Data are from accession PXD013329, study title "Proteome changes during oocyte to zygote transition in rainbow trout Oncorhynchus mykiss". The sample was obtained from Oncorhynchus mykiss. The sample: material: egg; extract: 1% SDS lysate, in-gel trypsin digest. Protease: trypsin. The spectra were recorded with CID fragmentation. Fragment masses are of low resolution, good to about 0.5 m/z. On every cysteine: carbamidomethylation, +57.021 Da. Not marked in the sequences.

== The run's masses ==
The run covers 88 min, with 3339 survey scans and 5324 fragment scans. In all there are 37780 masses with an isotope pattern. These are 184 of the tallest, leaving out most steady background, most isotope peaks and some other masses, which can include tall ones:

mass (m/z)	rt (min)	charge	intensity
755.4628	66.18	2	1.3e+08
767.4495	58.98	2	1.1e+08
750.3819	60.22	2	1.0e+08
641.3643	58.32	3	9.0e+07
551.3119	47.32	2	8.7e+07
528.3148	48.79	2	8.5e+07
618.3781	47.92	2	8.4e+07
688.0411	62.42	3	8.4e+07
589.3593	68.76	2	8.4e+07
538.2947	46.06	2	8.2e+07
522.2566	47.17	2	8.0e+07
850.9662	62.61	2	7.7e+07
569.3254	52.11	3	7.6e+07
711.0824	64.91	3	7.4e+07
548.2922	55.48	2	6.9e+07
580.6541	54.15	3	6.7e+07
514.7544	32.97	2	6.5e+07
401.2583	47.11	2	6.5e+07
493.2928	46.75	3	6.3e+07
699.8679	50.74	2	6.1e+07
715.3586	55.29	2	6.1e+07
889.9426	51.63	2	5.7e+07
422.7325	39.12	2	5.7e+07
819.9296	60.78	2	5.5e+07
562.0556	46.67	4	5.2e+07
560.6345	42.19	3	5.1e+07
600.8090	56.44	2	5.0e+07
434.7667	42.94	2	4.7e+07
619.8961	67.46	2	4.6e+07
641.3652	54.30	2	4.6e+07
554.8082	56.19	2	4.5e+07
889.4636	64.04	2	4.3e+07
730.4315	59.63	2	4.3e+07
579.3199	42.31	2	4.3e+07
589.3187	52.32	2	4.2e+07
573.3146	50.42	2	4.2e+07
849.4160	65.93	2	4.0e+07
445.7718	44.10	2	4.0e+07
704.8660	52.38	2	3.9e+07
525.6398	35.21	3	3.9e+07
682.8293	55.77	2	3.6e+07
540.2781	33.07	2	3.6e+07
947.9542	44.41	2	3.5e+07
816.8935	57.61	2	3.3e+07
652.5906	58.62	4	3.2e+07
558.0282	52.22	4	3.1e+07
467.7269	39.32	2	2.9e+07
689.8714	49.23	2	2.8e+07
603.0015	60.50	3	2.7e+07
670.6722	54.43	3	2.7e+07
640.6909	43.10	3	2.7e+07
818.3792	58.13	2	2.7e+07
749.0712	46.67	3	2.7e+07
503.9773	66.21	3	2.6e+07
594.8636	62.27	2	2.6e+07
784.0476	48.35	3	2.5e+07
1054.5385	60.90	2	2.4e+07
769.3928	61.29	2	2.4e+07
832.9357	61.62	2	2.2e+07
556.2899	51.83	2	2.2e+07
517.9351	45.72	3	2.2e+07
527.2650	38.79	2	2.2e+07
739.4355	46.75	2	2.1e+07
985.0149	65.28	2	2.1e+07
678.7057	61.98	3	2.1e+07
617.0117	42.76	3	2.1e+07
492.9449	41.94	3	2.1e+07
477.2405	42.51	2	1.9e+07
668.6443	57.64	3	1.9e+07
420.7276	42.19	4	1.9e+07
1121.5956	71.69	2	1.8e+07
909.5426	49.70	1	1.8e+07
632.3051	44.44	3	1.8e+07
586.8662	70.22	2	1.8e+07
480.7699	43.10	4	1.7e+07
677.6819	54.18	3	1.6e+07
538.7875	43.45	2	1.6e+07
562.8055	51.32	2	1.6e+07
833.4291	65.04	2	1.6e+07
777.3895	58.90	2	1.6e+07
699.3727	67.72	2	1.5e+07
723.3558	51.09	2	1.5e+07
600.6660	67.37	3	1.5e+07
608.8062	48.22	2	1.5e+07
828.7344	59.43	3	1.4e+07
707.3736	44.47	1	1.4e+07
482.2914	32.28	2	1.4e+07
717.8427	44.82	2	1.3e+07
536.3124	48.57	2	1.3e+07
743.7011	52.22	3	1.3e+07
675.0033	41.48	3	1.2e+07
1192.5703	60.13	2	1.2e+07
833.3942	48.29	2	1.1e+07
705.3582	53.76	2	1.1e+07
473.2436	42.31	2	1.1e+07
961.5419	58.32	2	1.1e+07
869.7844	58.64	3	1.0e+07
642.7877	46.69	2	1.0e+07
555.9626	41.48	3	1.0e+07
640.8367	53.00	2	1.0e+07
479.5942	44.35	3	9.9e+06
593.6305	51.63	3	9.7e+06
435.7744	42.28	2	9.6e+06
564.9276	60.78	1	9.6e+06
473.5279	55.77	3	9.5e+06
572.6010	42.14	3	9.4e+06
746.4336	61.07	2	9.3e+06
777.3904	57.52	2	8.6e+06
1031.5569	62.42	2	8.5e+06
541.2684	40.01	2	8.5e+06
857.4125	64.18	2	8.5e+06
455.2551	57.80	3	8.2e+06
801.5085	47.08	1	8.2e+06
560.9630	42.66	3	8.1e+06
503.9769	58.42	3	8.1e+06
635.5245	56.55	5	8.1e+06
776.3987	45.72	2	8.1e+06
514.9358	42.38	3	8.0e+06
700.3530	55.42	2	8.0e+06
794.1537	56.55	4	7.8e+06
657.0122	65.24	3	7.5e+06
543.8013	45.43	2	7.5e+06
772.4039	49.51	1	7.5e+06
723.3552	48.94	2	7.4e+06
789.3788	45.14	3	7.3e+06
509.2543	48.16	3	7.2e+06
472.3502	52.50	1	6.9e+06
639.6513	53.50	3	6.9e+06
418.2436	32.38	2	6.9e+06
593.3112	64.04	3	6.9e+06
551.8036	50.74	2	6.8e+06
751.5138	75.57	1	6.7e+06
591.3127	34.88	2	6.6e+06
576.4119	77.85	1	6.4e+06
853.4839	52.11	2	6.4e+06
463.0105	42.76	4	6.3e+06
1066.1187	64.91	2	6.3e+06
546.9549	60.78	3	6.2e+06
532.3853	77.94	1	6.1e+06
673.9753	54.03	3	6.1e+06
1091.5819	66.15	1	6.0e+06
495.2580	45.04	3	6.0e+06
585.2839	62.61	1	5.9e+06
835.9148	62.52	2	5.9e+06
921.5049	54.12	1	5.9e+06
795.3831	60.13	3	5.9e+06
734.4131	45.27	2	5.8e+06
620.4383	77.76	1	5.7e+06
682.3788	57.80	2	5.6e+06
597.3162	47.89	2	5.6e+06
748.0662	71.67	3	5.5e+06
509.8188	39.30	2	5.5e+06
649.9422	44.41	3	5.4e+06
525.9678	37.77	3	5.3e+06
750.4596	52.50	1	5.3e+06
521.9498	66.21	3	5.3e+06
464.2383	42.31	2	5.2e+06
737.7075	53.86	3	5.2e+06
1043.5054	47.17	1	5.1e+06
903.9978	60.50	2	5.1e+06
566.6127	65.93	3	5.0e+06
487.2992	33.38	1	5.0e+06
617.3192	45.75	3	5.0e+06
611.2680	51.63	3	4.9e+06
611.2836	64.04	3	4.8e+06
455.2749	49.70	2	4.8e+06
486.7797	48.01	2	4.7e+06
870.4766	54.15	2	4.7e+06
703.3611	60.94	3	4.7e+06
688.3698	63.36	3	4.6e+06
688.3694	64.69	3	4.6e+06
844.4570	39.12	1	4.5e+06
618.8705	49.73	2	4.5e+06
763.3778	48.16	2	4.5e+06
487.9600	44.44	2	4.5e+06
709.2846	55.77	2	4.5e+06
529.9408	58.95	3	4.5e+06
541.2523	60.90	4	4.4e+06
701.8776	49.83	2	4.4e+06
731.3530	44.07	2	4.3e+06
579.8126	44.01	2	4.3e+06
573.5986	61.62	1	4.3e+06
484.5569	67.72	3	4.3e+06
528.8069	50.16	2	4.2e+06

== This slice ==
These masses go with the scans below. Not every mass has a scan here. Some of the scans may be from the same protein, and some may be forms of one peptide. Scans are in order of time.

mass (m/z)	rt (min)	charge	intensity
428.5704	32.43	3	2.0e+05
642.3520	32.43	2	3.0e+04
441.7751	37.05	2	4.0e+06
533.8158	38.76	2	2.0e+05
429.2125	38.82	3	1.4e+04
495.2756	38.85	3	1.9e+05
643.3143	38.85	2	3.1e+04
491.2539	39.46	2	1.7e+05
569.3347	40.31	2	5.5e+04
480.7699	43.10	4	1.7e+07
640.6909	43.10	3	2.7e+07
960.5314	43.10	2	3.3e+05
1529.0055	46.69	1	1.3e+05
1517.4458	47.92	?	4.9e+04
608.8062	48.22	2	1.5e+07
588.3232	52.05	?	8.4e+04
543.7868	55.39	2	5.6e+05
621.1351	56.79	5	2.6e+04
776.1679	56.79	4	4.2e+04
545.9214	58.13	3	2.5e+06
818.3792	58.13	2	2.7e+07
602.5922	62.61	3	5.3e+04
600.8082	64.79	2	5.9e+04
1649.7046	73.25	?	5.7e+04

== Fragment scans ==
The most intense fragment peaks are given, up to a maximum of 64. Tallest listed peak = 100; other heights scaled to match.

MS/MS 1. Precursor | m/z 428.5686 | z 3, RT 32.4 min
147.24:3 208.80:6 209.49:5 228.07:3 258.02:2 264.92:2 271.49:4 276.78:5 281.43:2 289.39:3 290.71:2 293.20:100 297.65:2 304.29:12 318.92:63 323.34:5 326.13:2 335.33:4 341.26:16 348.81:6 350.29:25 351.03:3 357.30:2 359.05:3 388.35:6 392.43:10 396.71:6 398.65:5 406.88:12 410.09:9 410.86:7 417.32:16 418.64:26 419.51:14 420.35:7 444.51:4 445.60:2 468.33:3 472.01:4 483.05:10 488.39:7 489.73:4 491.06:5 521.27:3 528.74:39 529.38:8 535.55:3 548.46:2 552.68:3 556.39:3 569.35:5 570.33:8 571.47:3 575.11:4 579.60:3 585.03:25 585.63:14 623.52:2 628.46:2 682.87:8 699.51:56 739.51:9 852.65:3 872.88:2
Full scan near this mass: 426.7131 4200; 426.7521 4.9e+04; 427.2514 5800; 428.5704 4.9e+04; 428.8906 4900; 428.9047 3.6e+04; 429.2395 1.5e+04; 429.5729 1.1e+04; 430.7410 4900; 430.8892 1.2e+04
Top candidate: VKPSASEPAIER, secure, 99%
Explained peaks: 293.20 -> y5(2+); 304.29 -> y2; 341.26 -> b7-18(2+); 350.29 -> b7(2+); 392.43 -> y7-18(2+); 417.32 -> y3; 488.39 -> y4; 528.74 -> y10(2+); 570.33 -> b6; 571.47 -> b6+i; 585.63 -> y5; 699.51 -> b7

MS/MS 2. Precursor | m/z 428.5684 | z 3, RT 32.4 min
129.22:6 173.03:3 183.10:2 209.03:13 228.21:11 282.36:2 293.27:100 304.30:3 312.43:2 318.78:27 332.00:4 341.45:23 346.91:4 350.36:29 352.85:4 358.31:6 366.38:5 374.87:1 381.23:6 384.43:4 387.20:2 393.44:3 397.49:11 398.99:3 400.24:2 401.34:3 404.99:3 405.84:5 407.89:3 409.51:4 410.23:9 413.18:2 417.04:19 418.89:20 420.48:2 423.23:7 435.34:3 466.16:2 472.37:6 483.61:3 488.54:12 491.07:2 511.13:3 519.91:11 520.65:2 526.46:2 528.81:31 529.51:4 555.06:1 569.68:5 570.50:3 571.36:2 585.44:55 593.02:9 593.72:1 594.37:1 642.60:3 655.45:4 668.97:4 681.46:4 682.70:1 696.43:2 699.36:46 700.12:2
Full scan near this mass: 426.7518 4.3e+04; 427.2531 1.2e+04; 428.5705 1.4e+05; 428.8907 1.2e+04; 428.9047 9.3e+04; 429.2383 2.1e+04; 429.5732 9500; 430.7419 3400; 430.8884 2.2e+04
The same precursor as scan 1 and at about the same time. Recurring here: that scan's b7, b7(2+), y2, y3, y4, y5, y5(2+) and y10(2+).
Top candidate: VKPSASEPAIER, probable, 90%
Explained peaks: 209.03 -> y3(2+); 228.21 -> b2; 293.27 -> y5(2+); 304.30 -> y2; 341.45 -> b7-18(2+); 350.36 -> b7(2+); 401.34 -> y7(2+); 417.04 -> y3; 488.54 -> y4; 519.91 -> y10-18(2+); 528.81 -> y10(2+); 585.44 -> y5; 593.02 -> y11(2+); 699.36 -> b7

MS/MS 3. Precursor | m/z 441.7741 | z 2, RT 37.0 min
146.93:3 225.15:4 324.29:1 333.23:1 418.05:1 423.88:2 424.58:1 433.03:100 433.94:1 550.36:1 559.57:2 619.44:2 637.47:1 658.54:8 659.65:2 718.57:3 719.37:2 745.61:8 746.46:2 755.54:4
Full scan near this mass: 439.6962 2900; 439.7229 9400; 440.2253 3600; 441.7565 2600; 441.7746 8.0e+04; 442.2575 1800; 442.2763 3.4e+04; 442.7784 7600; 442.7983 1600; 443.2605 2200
Top candidate: HSVLISVK, secure, 99%
Explained peaks: 225.15 -> b2; 324.29 -> b3; 433.03 -> prec-18(2+); 619.44 -> b6-18; 637.47 -> b6; 658.54 -> y6; 659.65 -> y6+i; 718.57 -> b7-18; 745.61 -> y7; 746.46 -> y7+i

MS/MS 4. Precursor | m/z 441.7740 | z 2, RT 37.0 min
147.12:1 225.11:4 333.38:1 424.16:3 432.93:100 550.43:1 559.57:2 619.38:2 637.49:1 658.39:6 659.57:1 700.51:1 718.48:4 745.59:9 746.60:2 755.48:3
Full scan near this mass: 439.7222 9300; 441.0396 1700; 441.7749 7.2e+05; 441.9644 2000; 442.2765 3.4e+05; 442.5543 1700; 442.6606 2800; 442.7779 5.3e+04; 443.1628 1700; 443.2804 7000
Same precursor as scan 3 and at about the same time. The peaks in common include that scan's b2, b6, y6 and y7.
Top candidate: HSVLISVK, secure, 99%
Explained peaks: 147.12 -> y1; 225.11 -> b2; 333.38 -> y3; 432.93 -> prec-18(2+); 550.43 -> b5; 559.57 -> y5; 637.49 -> b6; 658.39 -> y6; 659.57 -> y6+i; 718.48 -> b7-18; 745.59 -> y7; 746.60 -> y7+i

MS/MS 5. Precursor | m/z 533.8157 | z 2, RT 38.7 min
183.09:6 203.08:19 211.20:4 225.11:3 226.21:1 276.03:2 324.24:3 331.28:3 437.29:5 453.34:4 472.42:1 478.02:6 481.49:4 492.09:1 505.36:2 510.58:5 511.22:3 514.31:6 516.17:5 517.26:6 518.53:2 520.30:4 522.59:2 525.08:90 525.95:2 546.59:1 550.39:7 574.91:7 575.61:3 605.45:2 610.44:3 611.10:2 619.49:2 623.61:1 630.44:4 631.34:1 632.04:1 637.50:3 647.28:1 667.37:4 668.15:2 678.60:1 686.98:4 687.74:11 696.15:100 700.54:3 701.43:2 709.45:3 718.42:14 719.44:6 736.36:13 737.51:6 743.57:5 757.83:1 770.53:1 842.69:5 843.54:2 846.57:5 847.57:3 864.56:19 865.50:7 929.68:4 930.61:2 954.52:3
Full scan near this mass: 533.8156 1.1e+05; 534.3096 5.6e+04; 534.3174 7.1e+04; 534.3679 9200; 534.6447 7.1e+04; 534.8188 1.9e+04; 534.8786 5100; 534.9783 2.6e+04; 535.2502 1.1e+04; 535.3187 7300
Compared with scan 3, this peptide measures about 184.08 Da heavier. Shared peaks include scan 3's b2, b3 and b6. Moved by the same mass: scan 3's y6 to 842.69 (y8 here), y7 to 929.68 (y9 here).
Top candidate: HSVLISVKPS, secure, 99%
Explained peaks: 203.08 -> y2; 225.11 -> b2; 324.24 -> b3; 331.28 -> y3; 437.29 -> b4; 517.26 -> y5; 525.08 -> prec-18(2+); 550.39 -> b5; 630.44 -> y6; 631.34 -> y6+i; 637.50 -> b6; 718.42 -> b7-18; 719.44 -> b7-18+i; 736.36 -> b7; 737.51 -> b7+i; 743.57 -> y7; 842.69 -> y8; 843.54 -> y8+i; 846.57 -> b8-18; 864.56 -> b8; 865.50 -> b8+i; 929.68 -> y9; 930.61 -> y9+i

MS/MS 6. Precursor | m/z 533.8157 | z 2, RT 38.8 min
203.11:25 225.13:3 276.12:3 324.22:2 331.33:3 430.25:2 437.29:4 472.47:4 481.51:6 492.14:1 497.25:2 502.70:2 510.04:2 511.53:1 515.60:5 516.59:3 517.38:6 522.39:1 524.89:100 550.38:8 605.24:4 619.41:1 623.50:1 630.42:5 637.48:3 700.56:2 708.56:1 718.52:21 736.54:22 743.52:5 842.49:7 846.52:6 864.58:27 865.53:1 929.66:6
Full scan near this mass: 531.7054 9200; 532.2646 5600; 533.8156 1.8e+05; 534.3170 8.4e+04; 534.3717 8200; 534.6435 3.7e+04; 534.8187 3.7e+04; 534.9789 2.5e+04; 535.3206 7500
Same precursor as scan 5 and at about the same time. The peaks in common include that scan's b8, y2, y3, y5, y6, y7, y8 and y9.
Top candidate: HSVLISVKPS, secure, 99%
Explained peaks: 203.11 -> y2; 225.13 -> b2; 324.22 -> b3; 331.33 -> y3; 437.29 -> b4; 517.38 -> y5; 524.89 -> prec-18(2+); 550.38 -> b5; 619.41 -> b6-18; 630.42 -> y6; 637.48 -> b6; 718.52 -> b7-18; 736.54 -> b7; 743.52 -> y7; 842.49 -> y8; 846.52 -> b8-18; 864.58 -> b8; 865.53 -> b8+i; 929.66 -> y9

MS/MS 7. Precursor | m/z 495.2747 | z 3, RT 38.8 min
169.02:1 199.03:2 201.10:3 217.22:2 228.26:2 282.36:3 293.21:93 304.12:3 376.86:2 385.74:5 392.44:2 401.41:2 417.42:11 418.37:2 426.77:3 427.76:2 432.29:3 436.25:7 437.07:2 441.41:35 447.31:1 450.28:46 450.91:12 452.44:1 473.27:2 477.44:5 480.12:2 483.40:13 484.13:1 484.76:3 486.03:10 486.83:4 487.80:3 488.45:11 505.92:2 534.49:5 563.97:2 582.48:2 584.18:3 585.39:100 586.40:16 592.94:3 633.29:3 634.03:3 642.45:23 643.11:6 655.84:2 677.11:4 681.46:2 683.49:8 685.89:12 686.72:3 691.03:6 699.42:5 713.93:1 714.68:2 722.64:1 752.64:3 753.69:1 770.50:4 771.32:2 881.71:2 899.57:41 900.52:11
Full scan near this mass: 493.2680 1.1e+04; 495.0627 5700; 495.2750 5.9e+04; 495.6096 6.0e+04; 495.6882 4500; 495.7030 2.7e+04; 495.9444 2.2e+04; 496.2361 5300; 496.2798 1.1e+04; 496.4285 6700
Compared with scan 1, the neutral mass is about 200.12 Da heavier. The peaks in common include scan 1's y3, y4, y5 and y5(2+). Moved by the same mass, divided by the ion's charge: that scan's b6 to 770.50 (b8 here), b7 to 899.57 (b9 here), b7(2+) to 450.28 (b9(2+) here).
Top candidate: ISVKPSASEPAIER, secure, 99%
Explained peaks: 201.10 -> b2; 293.21 -> y5(2+); 385.74 -> b8(2+); 401.41 -> y7(2+); 417.42 -> y3; 418.37 -> y3+i; 441.41 -> b9-18(2+); 450.28 -> b9(2+); 488.45 -> y4; 534.49 -> b11(2+); 585.39 -> y5; 586.40 -> y5+i; 592.94 -> y11(2+); 642.45 -> y12(2+); 683.49 -> b7; 685.89 -> y13(2+); 770.50 -> b8; 771.32 -> b8+i; 899.57 -> b9; 900.52 -> b9+i

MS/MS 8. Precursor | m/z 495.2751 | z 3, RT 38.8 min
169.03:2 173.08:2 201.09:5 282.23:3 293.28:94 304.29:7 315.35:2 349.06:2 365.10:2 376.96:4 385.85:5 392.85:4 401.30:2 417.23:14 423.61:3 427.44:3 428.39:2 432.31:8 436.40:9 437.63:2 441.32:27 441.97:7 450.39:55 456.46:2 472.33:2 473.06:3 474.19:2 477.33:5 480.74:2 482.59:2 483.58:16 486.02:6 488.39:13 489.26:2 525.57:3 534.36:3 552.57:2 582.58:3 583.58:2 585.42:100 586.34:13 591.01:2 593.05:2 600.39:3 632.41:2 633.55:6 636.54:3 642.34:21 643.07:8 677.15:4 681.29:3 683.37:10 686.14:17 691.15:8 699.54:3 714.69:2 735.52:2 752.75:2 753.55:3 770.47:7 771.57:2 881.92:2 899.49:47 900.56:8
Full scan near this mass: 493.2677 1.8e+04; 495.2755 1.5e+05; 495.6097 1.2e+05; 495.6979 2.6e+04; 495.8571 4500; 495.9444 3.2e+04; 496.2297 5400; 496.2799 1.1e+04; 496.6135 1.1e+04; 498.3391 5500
The same precursor as scan 7 and at about the same time. The peaks in common include scan 7's b11(2+), y3, y4, y5, y5(2+), y11(2+), y12(2+) and y13(2+).
Top candidate: ISVKPSASEPAIER, secure, 99%
Explained peaks: 201.09 -> b2; 282.23 -> b3-18; 293.28 -> y5(2+); 304.29 -> y2; 385.85 -> b8(2+); 417.23 -> y3; 441.32 -> b9-18(2+); 450.39 -> b9(2+); 488.39 -> y4; 489.26 -> y4+i; 534.36 -> b11(2+); 585.42 -> y5; 586.34 -> y5+i; 591.01 -> b12(2+); 593.05 -> y11(2+); 642.34 -> y12(2+); 683.37 -> b7; 686.14 -> y13(2+); 770.47 -> b8; 771.57 -> b8+i; 899.49 -> b9; 900.56 -> b9+i

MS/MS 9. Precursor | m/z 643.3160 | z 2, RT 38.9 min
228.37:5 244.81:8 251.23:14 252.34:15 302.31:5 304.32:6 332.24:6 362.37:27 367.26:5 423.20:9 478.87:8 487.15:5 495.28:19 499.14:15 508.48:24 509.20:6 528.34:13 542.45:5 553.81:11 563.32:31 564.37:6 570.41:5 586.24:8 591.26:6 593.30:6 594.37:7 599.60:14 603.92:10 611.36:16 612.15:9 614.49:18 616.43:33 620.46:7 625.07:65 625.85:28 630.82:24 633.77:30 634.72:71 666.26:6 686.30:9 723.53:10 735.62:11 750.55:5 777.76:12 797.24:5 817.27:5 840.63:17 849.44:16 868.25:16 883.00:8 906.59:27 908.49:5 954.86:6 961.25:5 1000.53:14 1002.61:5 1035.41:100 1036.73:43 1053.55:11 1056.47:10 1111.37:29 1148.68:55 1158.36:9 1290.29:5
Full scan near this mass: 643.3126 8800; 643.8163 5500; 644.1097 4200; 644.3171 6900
Top candidate: HLEETICVER, secure, 99%
Explained peaks: 251.23 -> b2; 304.32 -> y2; 362.37 -> b3-18 or b6(2+); 509.20 -> b4; 563.32 -> y4; 564.37 -> y4+i; 593.30 -> b5-17; 634.72 -> prec-18(2+); 723.53 -> b6; 906.59 -> y7; 1035.41 -> y8; 1111.37 -> b9; 1148.68 -> y9

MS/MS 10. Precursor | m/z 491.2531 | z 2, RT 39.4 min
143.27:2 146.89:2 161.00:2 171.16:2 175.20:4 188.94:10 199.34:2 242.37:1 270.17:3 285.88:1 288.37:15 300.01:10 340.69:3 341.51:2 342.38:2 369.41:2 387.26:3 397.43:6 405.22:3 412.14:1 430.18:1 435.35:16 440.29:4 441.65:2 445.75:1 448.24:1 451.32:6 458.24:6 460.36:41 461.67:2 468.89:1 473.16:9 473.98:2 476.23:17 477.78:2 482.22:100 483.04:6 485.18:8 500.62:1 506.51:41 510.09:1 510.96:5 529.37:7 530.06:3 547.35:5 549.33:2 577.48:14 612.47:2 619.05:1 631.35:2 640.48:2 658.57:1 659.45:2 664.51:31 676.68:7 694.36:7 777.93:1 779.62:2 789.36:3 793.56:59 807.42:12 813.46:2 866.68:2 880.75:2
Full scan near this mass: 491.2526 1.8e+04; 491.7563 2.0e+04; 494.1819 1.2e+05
Top candidate: TSESAAFIR, secure, 99%
Explained peaks: 175.20 -> y1; 188.94 -> b2; 288.37 -> y2; 300.01 -> b3-18; 387.26 -> b4-18; 397.43 -> y7(2+); 405.22 -> b4; 435.35 -> y3; 458.24 -> b5-18; 476.23 -> b5; 482.22 -> prec-18(2+); 506.51 -> y4; 529.37 -> b6-18; 547.35 -> b6; 577.48 -> y5; 664.51 -> y6; 694.36 -> b7; 789.36 -> b8-18; 793.56 -> y7; 807.42 -> b8

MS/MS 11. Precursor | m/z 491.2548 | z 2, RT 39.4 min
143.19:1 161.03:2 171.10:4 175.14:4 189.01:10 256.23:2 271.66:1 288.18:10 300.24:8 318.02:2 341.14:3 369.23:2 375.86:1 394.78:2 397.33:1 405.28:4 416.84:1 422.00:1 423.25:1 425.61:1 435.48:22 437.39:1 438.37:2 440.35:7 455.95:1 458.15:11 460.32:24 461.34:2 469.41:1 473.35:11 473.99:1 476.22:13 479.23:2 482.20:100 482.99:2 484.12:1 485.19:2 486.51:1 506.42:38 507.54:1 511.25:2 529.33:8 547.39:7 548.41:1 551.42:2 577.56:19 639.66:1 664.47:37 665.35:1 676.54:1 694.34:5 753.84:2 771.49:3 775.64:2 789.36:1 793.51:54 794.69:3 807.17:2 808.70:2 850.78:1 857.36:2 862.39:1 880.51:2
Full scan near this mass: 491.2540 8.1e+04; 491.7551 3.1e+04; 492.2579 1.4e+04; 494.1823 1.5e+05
The same precursor as scan 10 and at about the same time. The peaks in common include scan 10's b7, y1, y2, y3, y4, y5, y6 and y7.
Top candidate: TSESAAFIR, secure, 99%
Explained peaks: 161.03 -> a2; 171.10 -> b2-18; 175.14 -> y1; 189.01 -> b2; 288.18 -> y2; 300.24 -> b3-18; 405.28 -> b4; 435.48 -> y3; 458.15 -> b5-18; 476.22 -> b5; 482.20 -> prec-18(2+); 506.42 -> y4; 507.54 -> y4+i; 529.33 -> b6-18; 547.39 -> b6; 548.41 -> b6+i; 577.56 -> y5; 664.47 -> y6; 665.35 -> y6+i; 694.34 -> b7; 793.51 -> y7; 794.69 -> y7+i; 880.51 -> y8

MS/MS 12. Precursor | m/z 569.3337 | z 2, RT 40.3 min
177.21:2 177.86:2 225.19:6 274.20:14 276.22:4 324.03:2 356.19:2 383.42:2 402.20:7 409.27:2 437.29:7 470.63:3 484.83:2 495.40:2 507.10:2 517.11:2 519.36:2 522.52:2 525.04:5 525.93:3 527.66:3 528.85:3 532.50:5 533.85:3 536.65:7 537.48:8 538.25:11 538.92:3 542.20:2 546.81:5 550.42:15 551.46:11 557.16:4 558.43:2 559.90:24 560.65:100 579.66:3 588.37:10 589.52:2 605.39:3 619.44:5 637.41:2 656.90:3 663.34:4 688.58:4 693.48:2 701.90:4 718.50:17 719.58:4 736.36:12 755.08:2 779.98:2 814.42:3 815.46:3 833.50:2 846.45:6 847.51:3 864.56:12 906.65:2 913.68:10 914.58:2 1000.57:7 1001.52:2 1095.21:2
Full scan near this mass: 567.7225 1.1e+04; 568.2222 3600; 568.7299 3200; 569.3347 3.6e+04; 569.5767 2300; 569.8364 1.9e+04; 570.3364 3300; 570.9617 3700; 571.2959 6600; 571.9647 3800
Compared with scan 5, the neutral mass is about 71.04 Da heavier. The peaks in common include scan 5's b2, b4, b5, b6, b7 and b8. Shifted by that mass: scan 5's y2 to 274.20 (y3 here), y3 to 402.20 (y4 here), y5 to 588.37 (y6 here), y7 to 814.42 (y8 here), y8 to 913.68 (y9 here).
Top candidate: HSVLISVKPSA, secure, 99%
Explained peaks: 177.21 -> y2; 225.19 -> b2; 274.20 -> y3; 402.20 -> y4; 409.27 -> a4; 437.29 -> b4; 532.50 -> b5-18; 550.42 -> b5; 560.65 -> prec-18(2+); 588.37 -> y6; 589.52 -> y6+i; 619.44 -> b6-18; 637.41 -> b6; 718.50 -> b7-18; 719.58 -> b7-18+i; 736.36 -> b7; 814.42 -> y8; 846.45 -> b8-18; 864.56 -> b8; 913.68 -> y9; 914.58 -> y9+i; 1000.57 -> y10; 1001.52 -> y10+i

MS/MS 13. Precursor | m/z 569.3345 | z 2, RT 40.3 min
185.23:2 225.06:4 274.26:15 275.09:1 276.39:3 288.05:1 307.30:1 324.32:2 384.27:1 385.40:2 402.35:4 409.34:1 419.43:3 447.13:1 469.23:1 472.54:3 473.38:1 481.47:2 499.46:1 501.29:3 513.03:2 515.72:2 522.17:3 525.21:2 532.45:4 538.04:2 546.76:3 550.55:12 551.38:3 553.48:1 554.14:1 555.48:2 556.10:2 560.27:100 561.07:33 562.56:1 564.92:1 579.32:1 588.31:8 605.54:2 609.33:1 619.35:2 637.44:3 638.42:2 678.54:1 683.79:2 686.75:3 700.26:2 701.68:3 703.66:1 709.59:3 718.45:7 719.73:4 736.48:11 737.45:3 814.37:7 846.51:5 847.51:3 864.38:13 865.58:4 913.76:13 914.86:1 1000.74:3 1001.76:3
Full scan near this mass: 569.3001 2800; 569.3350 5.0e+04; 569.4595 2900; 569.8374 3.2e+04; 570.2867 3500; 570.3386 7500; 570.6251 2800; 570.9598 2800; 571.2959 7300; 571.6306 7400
Same precursor as scan 12 and at about the same time. The peaks in common include scan 12's b6, b7, b8, y3, y4, y6, y9 and y10.
Top candidate: HSVLISVKPSA, secure, 99%
Explained peaks: 225.06 -> b2; 274.26 -> y3; 324.32 -> b3; 402.35 -> y4; 419.43 -> b4-18; 501.29 -> y5; 532.45 -> b5-18; 550.55 -> b5; 551.38 -> b5+i; 560.27 -> prec-18(2+); 588.31 -> y6; 637.44 -> b6; 701.68 -> y7; 718.45 -> b7-18; 736.48 -> b7; 737.45 -> b7+i; 846.51 -> b8-18; 864.38 -> b8; 913.76 -> y9; 914.86 -> y9+i; 1000.74 -> y10

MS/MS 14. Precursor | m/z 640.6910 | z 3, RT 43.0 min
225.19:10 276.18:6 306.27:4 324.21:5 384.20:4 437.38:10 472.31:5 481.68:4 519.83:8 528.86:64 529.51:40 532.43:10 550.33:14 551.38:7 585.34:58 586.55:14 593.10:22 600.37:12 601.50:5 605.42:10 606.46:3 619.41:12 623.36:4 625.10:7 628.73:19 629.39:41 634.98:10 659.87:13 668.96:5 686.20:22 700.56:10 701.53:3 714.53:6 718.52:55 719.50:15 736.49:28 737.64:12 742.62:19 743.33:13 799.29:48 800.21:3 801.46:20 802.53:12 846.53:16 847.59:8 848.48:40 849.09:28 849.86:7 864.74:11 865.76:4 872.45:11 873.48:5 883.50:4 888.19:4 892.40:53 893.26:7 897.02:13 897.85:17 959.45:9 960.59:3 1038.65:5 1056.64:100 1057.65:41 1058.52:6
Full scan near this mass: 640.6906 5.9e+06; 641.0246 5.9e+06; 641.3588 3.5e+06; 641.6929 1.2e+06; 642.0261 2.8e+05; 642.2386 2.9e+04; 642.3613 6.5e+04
Relative to scan 8, this peptide measures about 436.25 Da heavier. The peaks in common include scan 8's y5, y11(2+) and y13(2+).
Top candidate: HSVLISVKPSASEPAIER, secure, 99%
Explained peaks: 225.19 -> b2; 306.27 -> b3-18; 324.21 -> b3; 437.38 -> b4; 519.83 -> y10-18(2+); 528.86 -> y10(2+); 532.43 -> b5-18; 550.33 -> b5; 585.34 -> y5; 593.10 -> y11(2+); 619.41 -> b6-18; 634.98 -> prec-18(3+); 686.20 -> y13(2+); 714.53 -> y6; 718.52 -> b7-18; 719.50 -> b7-18+i; 736.49 -> b7; 737.64 -> b7+i; 742.62 -> y14(2+); 799.29 -> y15(2+); 801.46 -> y7; 802.53 -> y7+i; 846.53 -> b8-18; 848.48 -> y16(2+); 864.74 -> b17-18(2+) or b8; 872.45 -> y8; 892.40 -> y17(2+); 959.45 -> y9; 960.59 -> y9+i; 1038.65 -> y10-18; 1056.64 -> y10; 1057.65 -> y10+i

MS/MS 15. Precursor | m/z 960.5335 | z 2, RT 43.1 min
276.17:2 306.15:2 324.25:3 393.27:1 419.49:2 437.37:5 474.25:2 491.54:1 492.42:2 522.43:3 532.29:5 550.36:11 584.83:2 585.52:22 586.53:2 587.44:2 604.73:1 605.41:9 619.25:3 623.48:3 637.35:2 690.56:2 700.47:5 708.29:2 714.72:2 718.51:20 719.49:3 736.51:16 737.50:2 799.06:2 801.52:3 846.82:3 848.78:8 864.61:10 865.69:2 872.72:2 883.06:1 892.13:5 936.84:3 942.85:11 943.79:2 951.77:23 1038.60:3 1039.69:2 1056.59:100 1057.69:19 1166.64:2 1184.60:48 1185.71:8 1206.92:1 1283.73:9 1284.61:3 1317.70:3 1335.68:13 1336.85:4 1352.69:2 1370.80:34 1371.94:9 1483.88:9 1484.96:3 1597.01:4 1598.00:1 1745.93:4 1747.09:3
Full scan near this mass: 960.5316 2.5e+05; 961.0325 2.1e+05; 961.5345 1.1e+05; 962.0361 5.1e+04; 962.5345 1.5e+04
The same neutral mass as scan 14, in a different charge state and at about the same time. The peaks in common include that scan's b5, b7, y5, y7, y10, y15(2+), y16(2+) and y17(2+).
Top candidate: HSVLISVKPSASEPAIER, secure, 99%
Explained peaks: 324.25 -> b3; 437.37 -> b4; 522.43 -> a5; 532.29 -> b5-18; 550.36 -> b5; 585.52 -> y5; 586.53 -> y5+i; 637.35 -> b6; 718.51 -> b7-18; 736.51 -> b7; 737.50 -> b7+i; 799.06 -> y15(2+); 801.52 -> y7; 848.78 -> y16(2+); 864.61 -> b8; 865.69 -> b8+i; 892.13 -> y17(2+); 951.77 -> prec-18(2+); 1038.60 -> y10-18; 1039.69 -> y10-18+i; 1056.59 -> y10; 1057.69 -> y10+i; 1166.64 -> y11-18; 1184.60 -> y11; 1185.71 -> y11+i; 1283.73 -> y12; 1284.61 -> y12+i; 1317.70 -> b13-18; 1335.68 -> b13; 1336.85 -> b13+i; 1370.80 -> y13; 1371.94 -> y13+i; 1483.88 -> y14; 1484.96 -> y14+i; 1597.01 -> y15; 1598.00 -> y15+i; 1745.93 -> b17; 1747.09 -> b17+i

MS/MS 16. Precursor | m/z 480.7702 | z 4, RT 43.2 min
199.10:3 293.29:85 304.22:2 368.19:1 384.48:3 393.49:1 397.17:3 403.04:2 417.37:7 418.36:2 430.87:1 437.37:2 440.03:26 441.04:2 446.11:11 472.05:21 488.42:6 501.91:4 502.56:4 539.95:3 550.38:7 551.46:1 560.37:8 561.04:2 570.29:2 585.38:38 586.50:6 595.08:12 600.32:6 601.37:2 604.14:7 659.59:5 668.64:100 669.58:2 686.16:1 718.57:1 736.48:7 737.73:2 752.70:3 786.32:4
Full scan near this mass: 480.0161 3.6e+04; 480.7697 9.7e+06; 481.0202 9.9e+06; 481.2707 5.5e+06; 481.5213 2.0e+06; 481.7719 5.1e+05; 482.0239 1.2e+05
Same neutral mass as scan 14, in a different charge state and at about the same time. Shared peaks include scan 14's b4, b5, b7 and y5.
Top candidate: HSVLISVKPSASEPAIER, secure, 99%
Explained peaks: 293.29 -> y5(2+); 304.22 -> y2; 417.37 -> y3; 418.36 -> y3+i; 437.37 -> b4; 440.03 -> b13-18(3+); 446.11 -> b13(3+); 488.42 -> y4; 550.38 -> b5; 551.46 -> b5+i; 585.38 -> y5; 586.50 -> y5+i; 595.08 -> b12-18(2+) or y17(3+); 668.64 -> b13(2+); 736.48 -> b7; 752.70 -> b15(2+)

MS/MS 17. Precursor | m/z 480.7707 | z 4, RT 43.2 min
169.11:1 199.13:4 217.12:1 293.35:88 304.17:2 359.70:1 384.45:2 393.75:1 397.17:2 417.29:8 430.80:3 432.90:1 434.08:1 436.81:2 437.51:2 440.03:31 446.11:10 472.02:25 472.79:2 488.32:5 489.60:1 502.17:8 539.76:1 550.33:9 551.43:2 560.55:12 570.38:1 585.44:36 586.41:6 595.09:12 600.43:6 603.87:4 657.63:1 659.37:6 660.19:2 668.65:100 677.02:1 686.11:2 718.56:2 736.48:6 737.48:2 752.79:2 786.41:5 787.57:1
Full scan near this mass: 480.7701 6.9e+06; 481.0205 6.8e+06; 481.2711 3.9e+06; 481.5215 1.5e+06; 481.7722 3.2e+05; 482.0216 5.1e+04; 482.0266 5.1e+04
The same neutral mass as scan 15, at another charge and at about the same time. Shared peaks include scan 15's b5, b7 and y5.
Top candidate: HSVLISVKPSASEPAIER, secure, 99%
Explained peaks: 293.35 -> y5(2+); 304.17 -> y2; 417.29 -> y3; 446.11 -> b13(3+); 488.32 -> y4; 502.17 -> b15(3+); 550.33 -> b5; 560.55 -> b11(2+); 585.44 -> y5; 586.41 -> y5+i; 595.09 -> b12-18(2+) or y17(3+); 603.87 -> b12(2+); 659.37 -> b13-18(2+); 668.65 -> b13(2+); 736.48 -> b7; 737.48 -> b7+i

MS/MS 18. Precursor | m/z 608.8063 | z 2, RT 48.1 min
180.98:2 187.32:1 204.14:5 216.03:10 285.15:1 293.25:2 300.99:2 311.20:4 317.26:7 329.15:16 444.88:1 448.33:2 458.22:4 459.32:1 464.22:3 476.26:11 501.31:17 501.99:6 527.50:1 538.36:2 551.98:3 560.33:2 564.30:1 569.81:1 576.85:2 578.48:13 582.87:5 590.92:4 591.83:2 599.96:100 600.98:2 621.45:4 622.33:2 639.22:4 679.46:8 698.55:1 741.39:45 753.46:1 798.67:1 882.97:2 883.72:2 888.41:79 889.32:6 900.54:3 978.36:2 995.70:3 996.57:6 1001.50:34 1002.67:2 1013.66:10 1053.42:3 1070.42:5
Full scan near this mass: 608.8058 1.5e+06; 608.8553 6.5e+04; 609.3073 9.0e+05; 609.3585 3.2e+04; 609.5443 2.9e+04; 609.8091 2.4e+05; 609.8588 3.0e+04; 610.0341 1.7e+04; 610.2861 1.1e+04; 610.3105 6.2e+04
Top candidate: NTLFYNM[Oxidation]IGK, secure, 99%
Explained peaks: 204.14 -> y2; 216.03 -> b2; 311.20 -> b3-18; 317.26 -> y3; 329.15 -> b3; 458.22 -> b4-18; 464.22 -> y4; 476.26 -> b4; 501.31 -> y8(2+); 551.98 -> y9(2+); 578.48 -> y5; 599.96 -> prec-18(2+); 621.45 -> b5-18; 639.22 -> b5; 741.39 -> y6; 888.41 -> y7; 889.32 -> y7+i; 900.54 -> b7; 996.57 -> b8-17; 1001.50 -> y8; 1002.67 -> y8+i; 1013.66 -> b8; 1053.42 -> b9-17; 1070.42 -> b9

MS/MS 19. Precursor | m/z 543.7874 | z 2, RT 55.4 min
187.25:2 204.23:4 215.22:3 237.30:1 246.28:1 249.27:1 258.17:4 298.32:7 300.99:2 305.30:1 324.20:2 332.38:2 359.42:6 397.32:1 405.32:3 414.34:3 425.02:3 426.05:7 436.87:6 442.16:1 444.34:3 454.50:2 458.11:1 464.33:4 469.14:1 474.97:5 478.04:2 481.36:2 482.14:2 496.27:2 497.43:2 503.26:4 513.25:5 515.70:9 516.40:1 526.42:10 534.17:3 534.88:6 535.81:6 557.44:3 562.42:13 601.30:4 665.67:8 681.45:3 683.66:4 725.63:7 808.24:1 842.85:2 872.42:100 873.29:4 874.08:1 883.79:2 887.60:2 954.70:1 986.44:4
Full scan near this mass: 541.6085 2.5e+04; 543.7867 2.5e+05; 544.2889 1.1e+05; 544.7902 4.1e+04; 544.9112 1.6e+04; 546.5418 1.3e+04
Top candidate: TLFYNMIGK, probable, 90%
Explained peaks: 204.23 -> y2; 215.22 -> b2; 436.87 -> y7(2+); 534.88 -> prec-18(2+); 562.42 -> y5; 725.63 -> y6; 872.42 -> y7; 873.29 -> y7+i

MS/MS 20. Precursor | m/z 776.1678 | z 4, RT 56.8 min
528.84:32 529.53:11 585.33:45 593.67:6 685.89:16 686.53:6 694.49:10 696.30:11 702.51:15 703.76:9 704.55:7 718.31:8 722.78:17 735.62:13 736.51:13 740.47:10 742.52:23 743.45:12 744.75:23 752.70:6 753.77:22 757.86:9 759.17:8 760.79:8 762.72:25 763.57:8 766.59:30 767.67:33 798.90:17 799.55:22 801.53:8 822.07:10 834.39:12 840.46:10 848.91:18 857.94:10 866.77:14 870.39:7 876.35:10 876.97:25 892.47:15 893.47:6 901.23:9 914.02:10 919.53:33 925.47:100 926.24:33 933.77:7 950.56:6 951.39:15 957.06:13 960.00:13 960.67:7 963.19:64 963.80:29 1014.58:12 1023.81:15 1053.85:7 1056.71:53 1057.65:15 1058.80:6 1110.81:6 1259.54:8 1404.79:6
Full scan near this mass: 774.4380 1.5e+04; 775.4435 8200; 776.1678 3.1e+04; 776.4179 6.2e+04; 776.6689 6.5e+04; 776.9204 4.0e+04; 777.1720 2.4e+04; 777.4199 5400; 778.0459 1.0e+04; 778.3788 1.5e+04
Against scan 15, the neutral mass is about 1181.59 Da heavier. The peaks in common include scan 15's y5, y7, y10, y16(2+) and y17(2+).
Top candidate: NTLFYNMIGKHSVLISVKPSASEPAIER, secure, 99%
Explained peaks: 528.84 -> y10(2+); 585.33 -> y5; 740.47 -> y21(3+); 742.52 -> y14(2+); 801.53 -> y7; 822.07 -> y23(3+); 848.91 -> y16(2+); 866.77 -> b15(2+); 892.47 -> y17(2+); 901.23 -> b16-18(2+); 925.47 -> y25(3+); 933.77 -> b26(3+); 950.56 -> b17-18(2+); 960.00 -> b17(2+); 960.67 -> y18(2+); 963.19 -> y26(3+); 1023.81 -> b18(2+); 1056.71 -> y10; 1057.65 -> y10+i; 1259.54 -> b23(2+)

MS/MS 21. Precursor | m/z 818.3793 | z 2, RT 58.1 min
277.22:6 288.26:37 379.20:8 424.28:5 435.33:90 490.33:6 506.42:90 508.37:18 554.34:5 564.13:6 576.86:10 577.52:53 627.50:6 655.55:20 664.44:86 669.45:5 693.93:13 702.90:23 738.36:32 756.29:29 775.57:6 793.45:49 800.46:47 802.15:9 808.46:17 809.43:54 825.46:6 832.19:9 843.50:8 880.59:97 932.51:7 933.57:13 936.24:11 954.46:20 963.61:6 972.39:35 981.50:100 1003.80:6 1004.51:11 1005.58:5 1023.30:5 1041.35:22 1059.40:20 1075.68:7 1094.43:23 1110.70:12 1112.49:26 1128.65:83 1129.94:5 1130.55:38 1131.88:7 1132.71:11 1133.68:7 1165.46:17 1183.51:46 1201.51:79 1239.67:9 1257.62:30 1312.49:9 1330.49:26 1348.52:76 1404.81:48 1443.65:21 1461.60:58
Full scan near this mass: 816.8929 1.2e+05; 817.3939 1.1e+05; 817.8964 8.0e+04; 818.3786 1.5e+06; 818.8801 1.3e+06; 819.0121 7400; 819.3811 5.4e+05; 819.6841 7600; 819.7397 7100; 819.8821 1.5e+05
Relative to scan 11, this peptide measures about 654.25 Da heavier. Recurring here: scan 11's y2, y3, y4, y5, y6, y7 and y8. Moved by the same mass: scan 11's b2 to 843.50 (b7 here), b4 to 1059.40 (b9 here), b5 to 1130.55 (b10 here), b6 to 1201.51 (b11 here), b7 to 1348.52 (b12 here).
Top candidate: ACFEFTSESAAFIR, secure, 99%
Explained peaks: 288.26 -> y2; 379.20 -> b3; 435.33 -> y3; 490.33 -> b4-18; 506.42 -> y4; 508.37 -> b4; 577.52 -> y5; 627.50 -> a5; 655.55 -> b5; 664.44 -> y6; 693.93 -> y12-18(2+); 702.90 -> y12(2+); 738.36 -> b6-18; 756.29 -> b6; 775.57 -> y7-18; 793.45 -> y7; 809.43 -> prec-18(2+); 825.46 -> b7-18; 843.50 -> b7; 880.59 -> y8; 954.46 -> b8-18; 963.61 -> y9-18; 972.39 -> b8; 981.50 -> y9; 1041.35 -> b9-18; 1059.40 -> b9; 1110.70 -> y10-18; 1112.49 -> b10-18; 1128.65 -> y10; 1130.55 -> b10; 1183.51 -> b11-18; 1201.51 -> b11; 1239.67 -> y11-18; 1257.62 -> y11; 1330.49 -> b12-18; 1348.52 -> b12; 1404.81 -> y12; 1443.65 -> b13-18; 1461.60 -> b13

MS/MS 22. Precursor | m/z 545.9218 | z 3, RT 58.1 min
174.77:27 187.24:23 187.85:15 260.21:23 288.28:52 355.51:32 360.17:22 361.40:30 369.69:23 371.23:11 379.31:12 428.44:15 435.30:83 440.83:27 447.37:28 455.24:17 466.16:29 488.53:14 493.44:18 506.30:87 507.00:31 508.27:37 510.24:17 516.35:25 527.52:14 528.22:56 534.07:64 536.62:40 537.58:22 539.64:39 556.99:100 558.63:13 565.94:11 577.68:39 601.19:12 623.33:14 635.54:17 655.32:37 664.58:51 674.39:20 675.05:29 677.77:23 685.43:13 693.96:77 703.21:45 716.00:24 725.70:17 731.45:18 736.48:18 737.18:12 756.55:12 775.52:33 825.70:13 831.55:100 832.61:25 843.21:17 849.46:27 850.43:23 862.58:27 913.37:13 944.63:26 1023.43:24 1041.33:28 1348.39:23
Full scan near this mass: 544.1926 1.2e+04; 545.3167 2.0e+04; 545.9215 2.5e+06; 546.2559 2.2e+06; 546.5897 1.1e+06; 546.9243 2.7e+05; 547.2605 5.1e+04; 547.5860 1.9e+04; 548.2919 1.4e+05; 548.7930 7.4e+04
The same neutral mass as scan 21, in a different charge state and at about the same time. Recurring here: scan 21's b4, b5, y2, y3, y4, y6 and y12(2+).
Top candidate: ACFEFTSESAAFIR, secure, 99%
Explained peaks: 288.28 -> y2; 435.30 -> y3; 440.83 -> y8(2+); 506.30 -> y4; 508.27 -> b4; 556.99 -> b10-18(2+); 565.94 -> b10(2+); 601.19 -> b11(2+); 655.32 -> b5; 664.58 -> y6; 675.05 -> b12(2+); 703.21 -> y12(2+); 731.45 -> b13(2+)

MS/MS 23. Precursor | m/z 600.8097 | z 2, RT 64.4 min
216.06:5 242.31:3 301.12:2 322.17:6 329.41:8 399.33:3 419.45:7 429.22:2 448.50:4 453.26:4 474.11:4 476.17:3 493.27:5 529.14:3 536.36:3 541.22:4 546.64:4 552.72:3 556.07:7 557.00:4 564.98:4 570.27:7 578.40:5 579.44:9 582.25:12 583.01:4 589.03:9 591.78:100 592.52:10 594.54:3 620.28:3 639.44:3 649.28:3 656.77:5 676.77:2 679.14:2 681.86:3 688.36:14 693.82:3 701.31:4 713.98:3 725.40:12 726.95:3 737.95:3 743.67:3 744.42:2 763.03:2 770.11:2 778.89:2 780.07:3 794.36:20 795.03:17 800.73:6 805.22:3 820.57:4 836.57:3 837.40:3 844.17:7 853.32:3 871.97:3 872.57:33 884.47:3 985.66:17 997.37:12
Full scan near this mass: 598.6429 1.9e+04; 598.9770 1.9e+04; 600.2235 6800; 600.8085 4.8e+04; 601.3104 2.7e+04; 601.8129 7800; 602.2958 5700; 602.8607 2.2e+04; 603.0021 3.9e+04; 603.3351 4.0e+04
Against scan 18, the neutral mass is about 15.99 Da lighter. The peaks in common include that scan's b2 and b5. Moved by the same mass: scan 18's b7 to 884.47, b8 to 997.37, y6 to 725.40, y7 to 872.57, y8 to 985.66.
Top candidate: NTLFYNMIGK, secure, 98%
Explained peaks: 216.06 -> b2; 591.78 -> prec-18(2+); 639.44 -> b5; 725.40 -> y6; 872.57 -> y7; 884.47 -> b7; 985.66 -> y8; 997.37 -> b8

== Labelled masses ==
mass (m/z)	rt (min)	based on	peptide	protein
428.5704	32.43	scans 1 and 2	VKPSASEPAIER	vtg1
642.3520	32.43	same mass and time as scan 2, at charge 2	VKPSASEPAIER	vtg1
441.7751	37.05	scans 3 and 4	HSVLISVK	vtg1
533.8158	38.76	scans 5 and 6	HSVLISVKPS	vtg1
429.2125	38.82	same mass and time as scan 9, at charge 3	HLEETICVER	vtg1
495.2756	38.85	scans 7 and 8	ISVKPSASEPAIER	vtg1
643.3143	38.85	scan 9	HLEETICVER	vtg1
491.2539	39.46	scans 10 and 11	TSESAAFIR	vtg1
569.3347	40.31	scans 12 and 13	HSVLISVKPSA	vtg1
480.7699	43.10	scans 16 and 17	HSVLISVKPSASEPAIER	vtg1
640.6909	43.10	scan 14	HSVLISVKPSASEPAIER	vtg1
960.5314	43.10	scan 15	HSVLISVKPSASEPAIER	vtg1
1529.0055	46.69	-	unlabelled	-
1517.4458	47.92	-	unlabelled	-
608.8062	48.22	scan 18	NTLFYNM[Oxidation]IGK	vtg1
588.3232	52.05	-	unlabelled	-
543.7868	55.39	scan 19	TLFYNMIGK	vtg1
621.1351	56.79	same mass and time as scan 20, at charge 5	NTLFYNMIGKHSVLISVKPSASEPAIER	vtg1
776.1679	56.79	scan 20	NTLFYNMIGKHSVLISVKPSASEPAIER	vtg1
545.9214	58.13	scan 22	ACFEFTSESAAFIR	vtg1
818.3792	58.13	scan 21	ACFEFTSESAAFIR	vtg1
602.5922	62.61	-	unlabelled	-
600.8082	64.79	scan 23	NTLFYNMIGK	vtg1
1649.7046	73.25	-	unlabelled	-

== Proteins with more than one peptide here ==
- Scans 1, 2, 3, 4, 5, 6, 7, 8, 9, 10, 11, 12, 13, 14, 15, 16, 17, 18, 19, 20, 21, 22 and 23: 12 peptides of Vitellogenin (vtg1, Q92093). These scans cover residues 987-996 and 1001-1042 of its 1659 residues.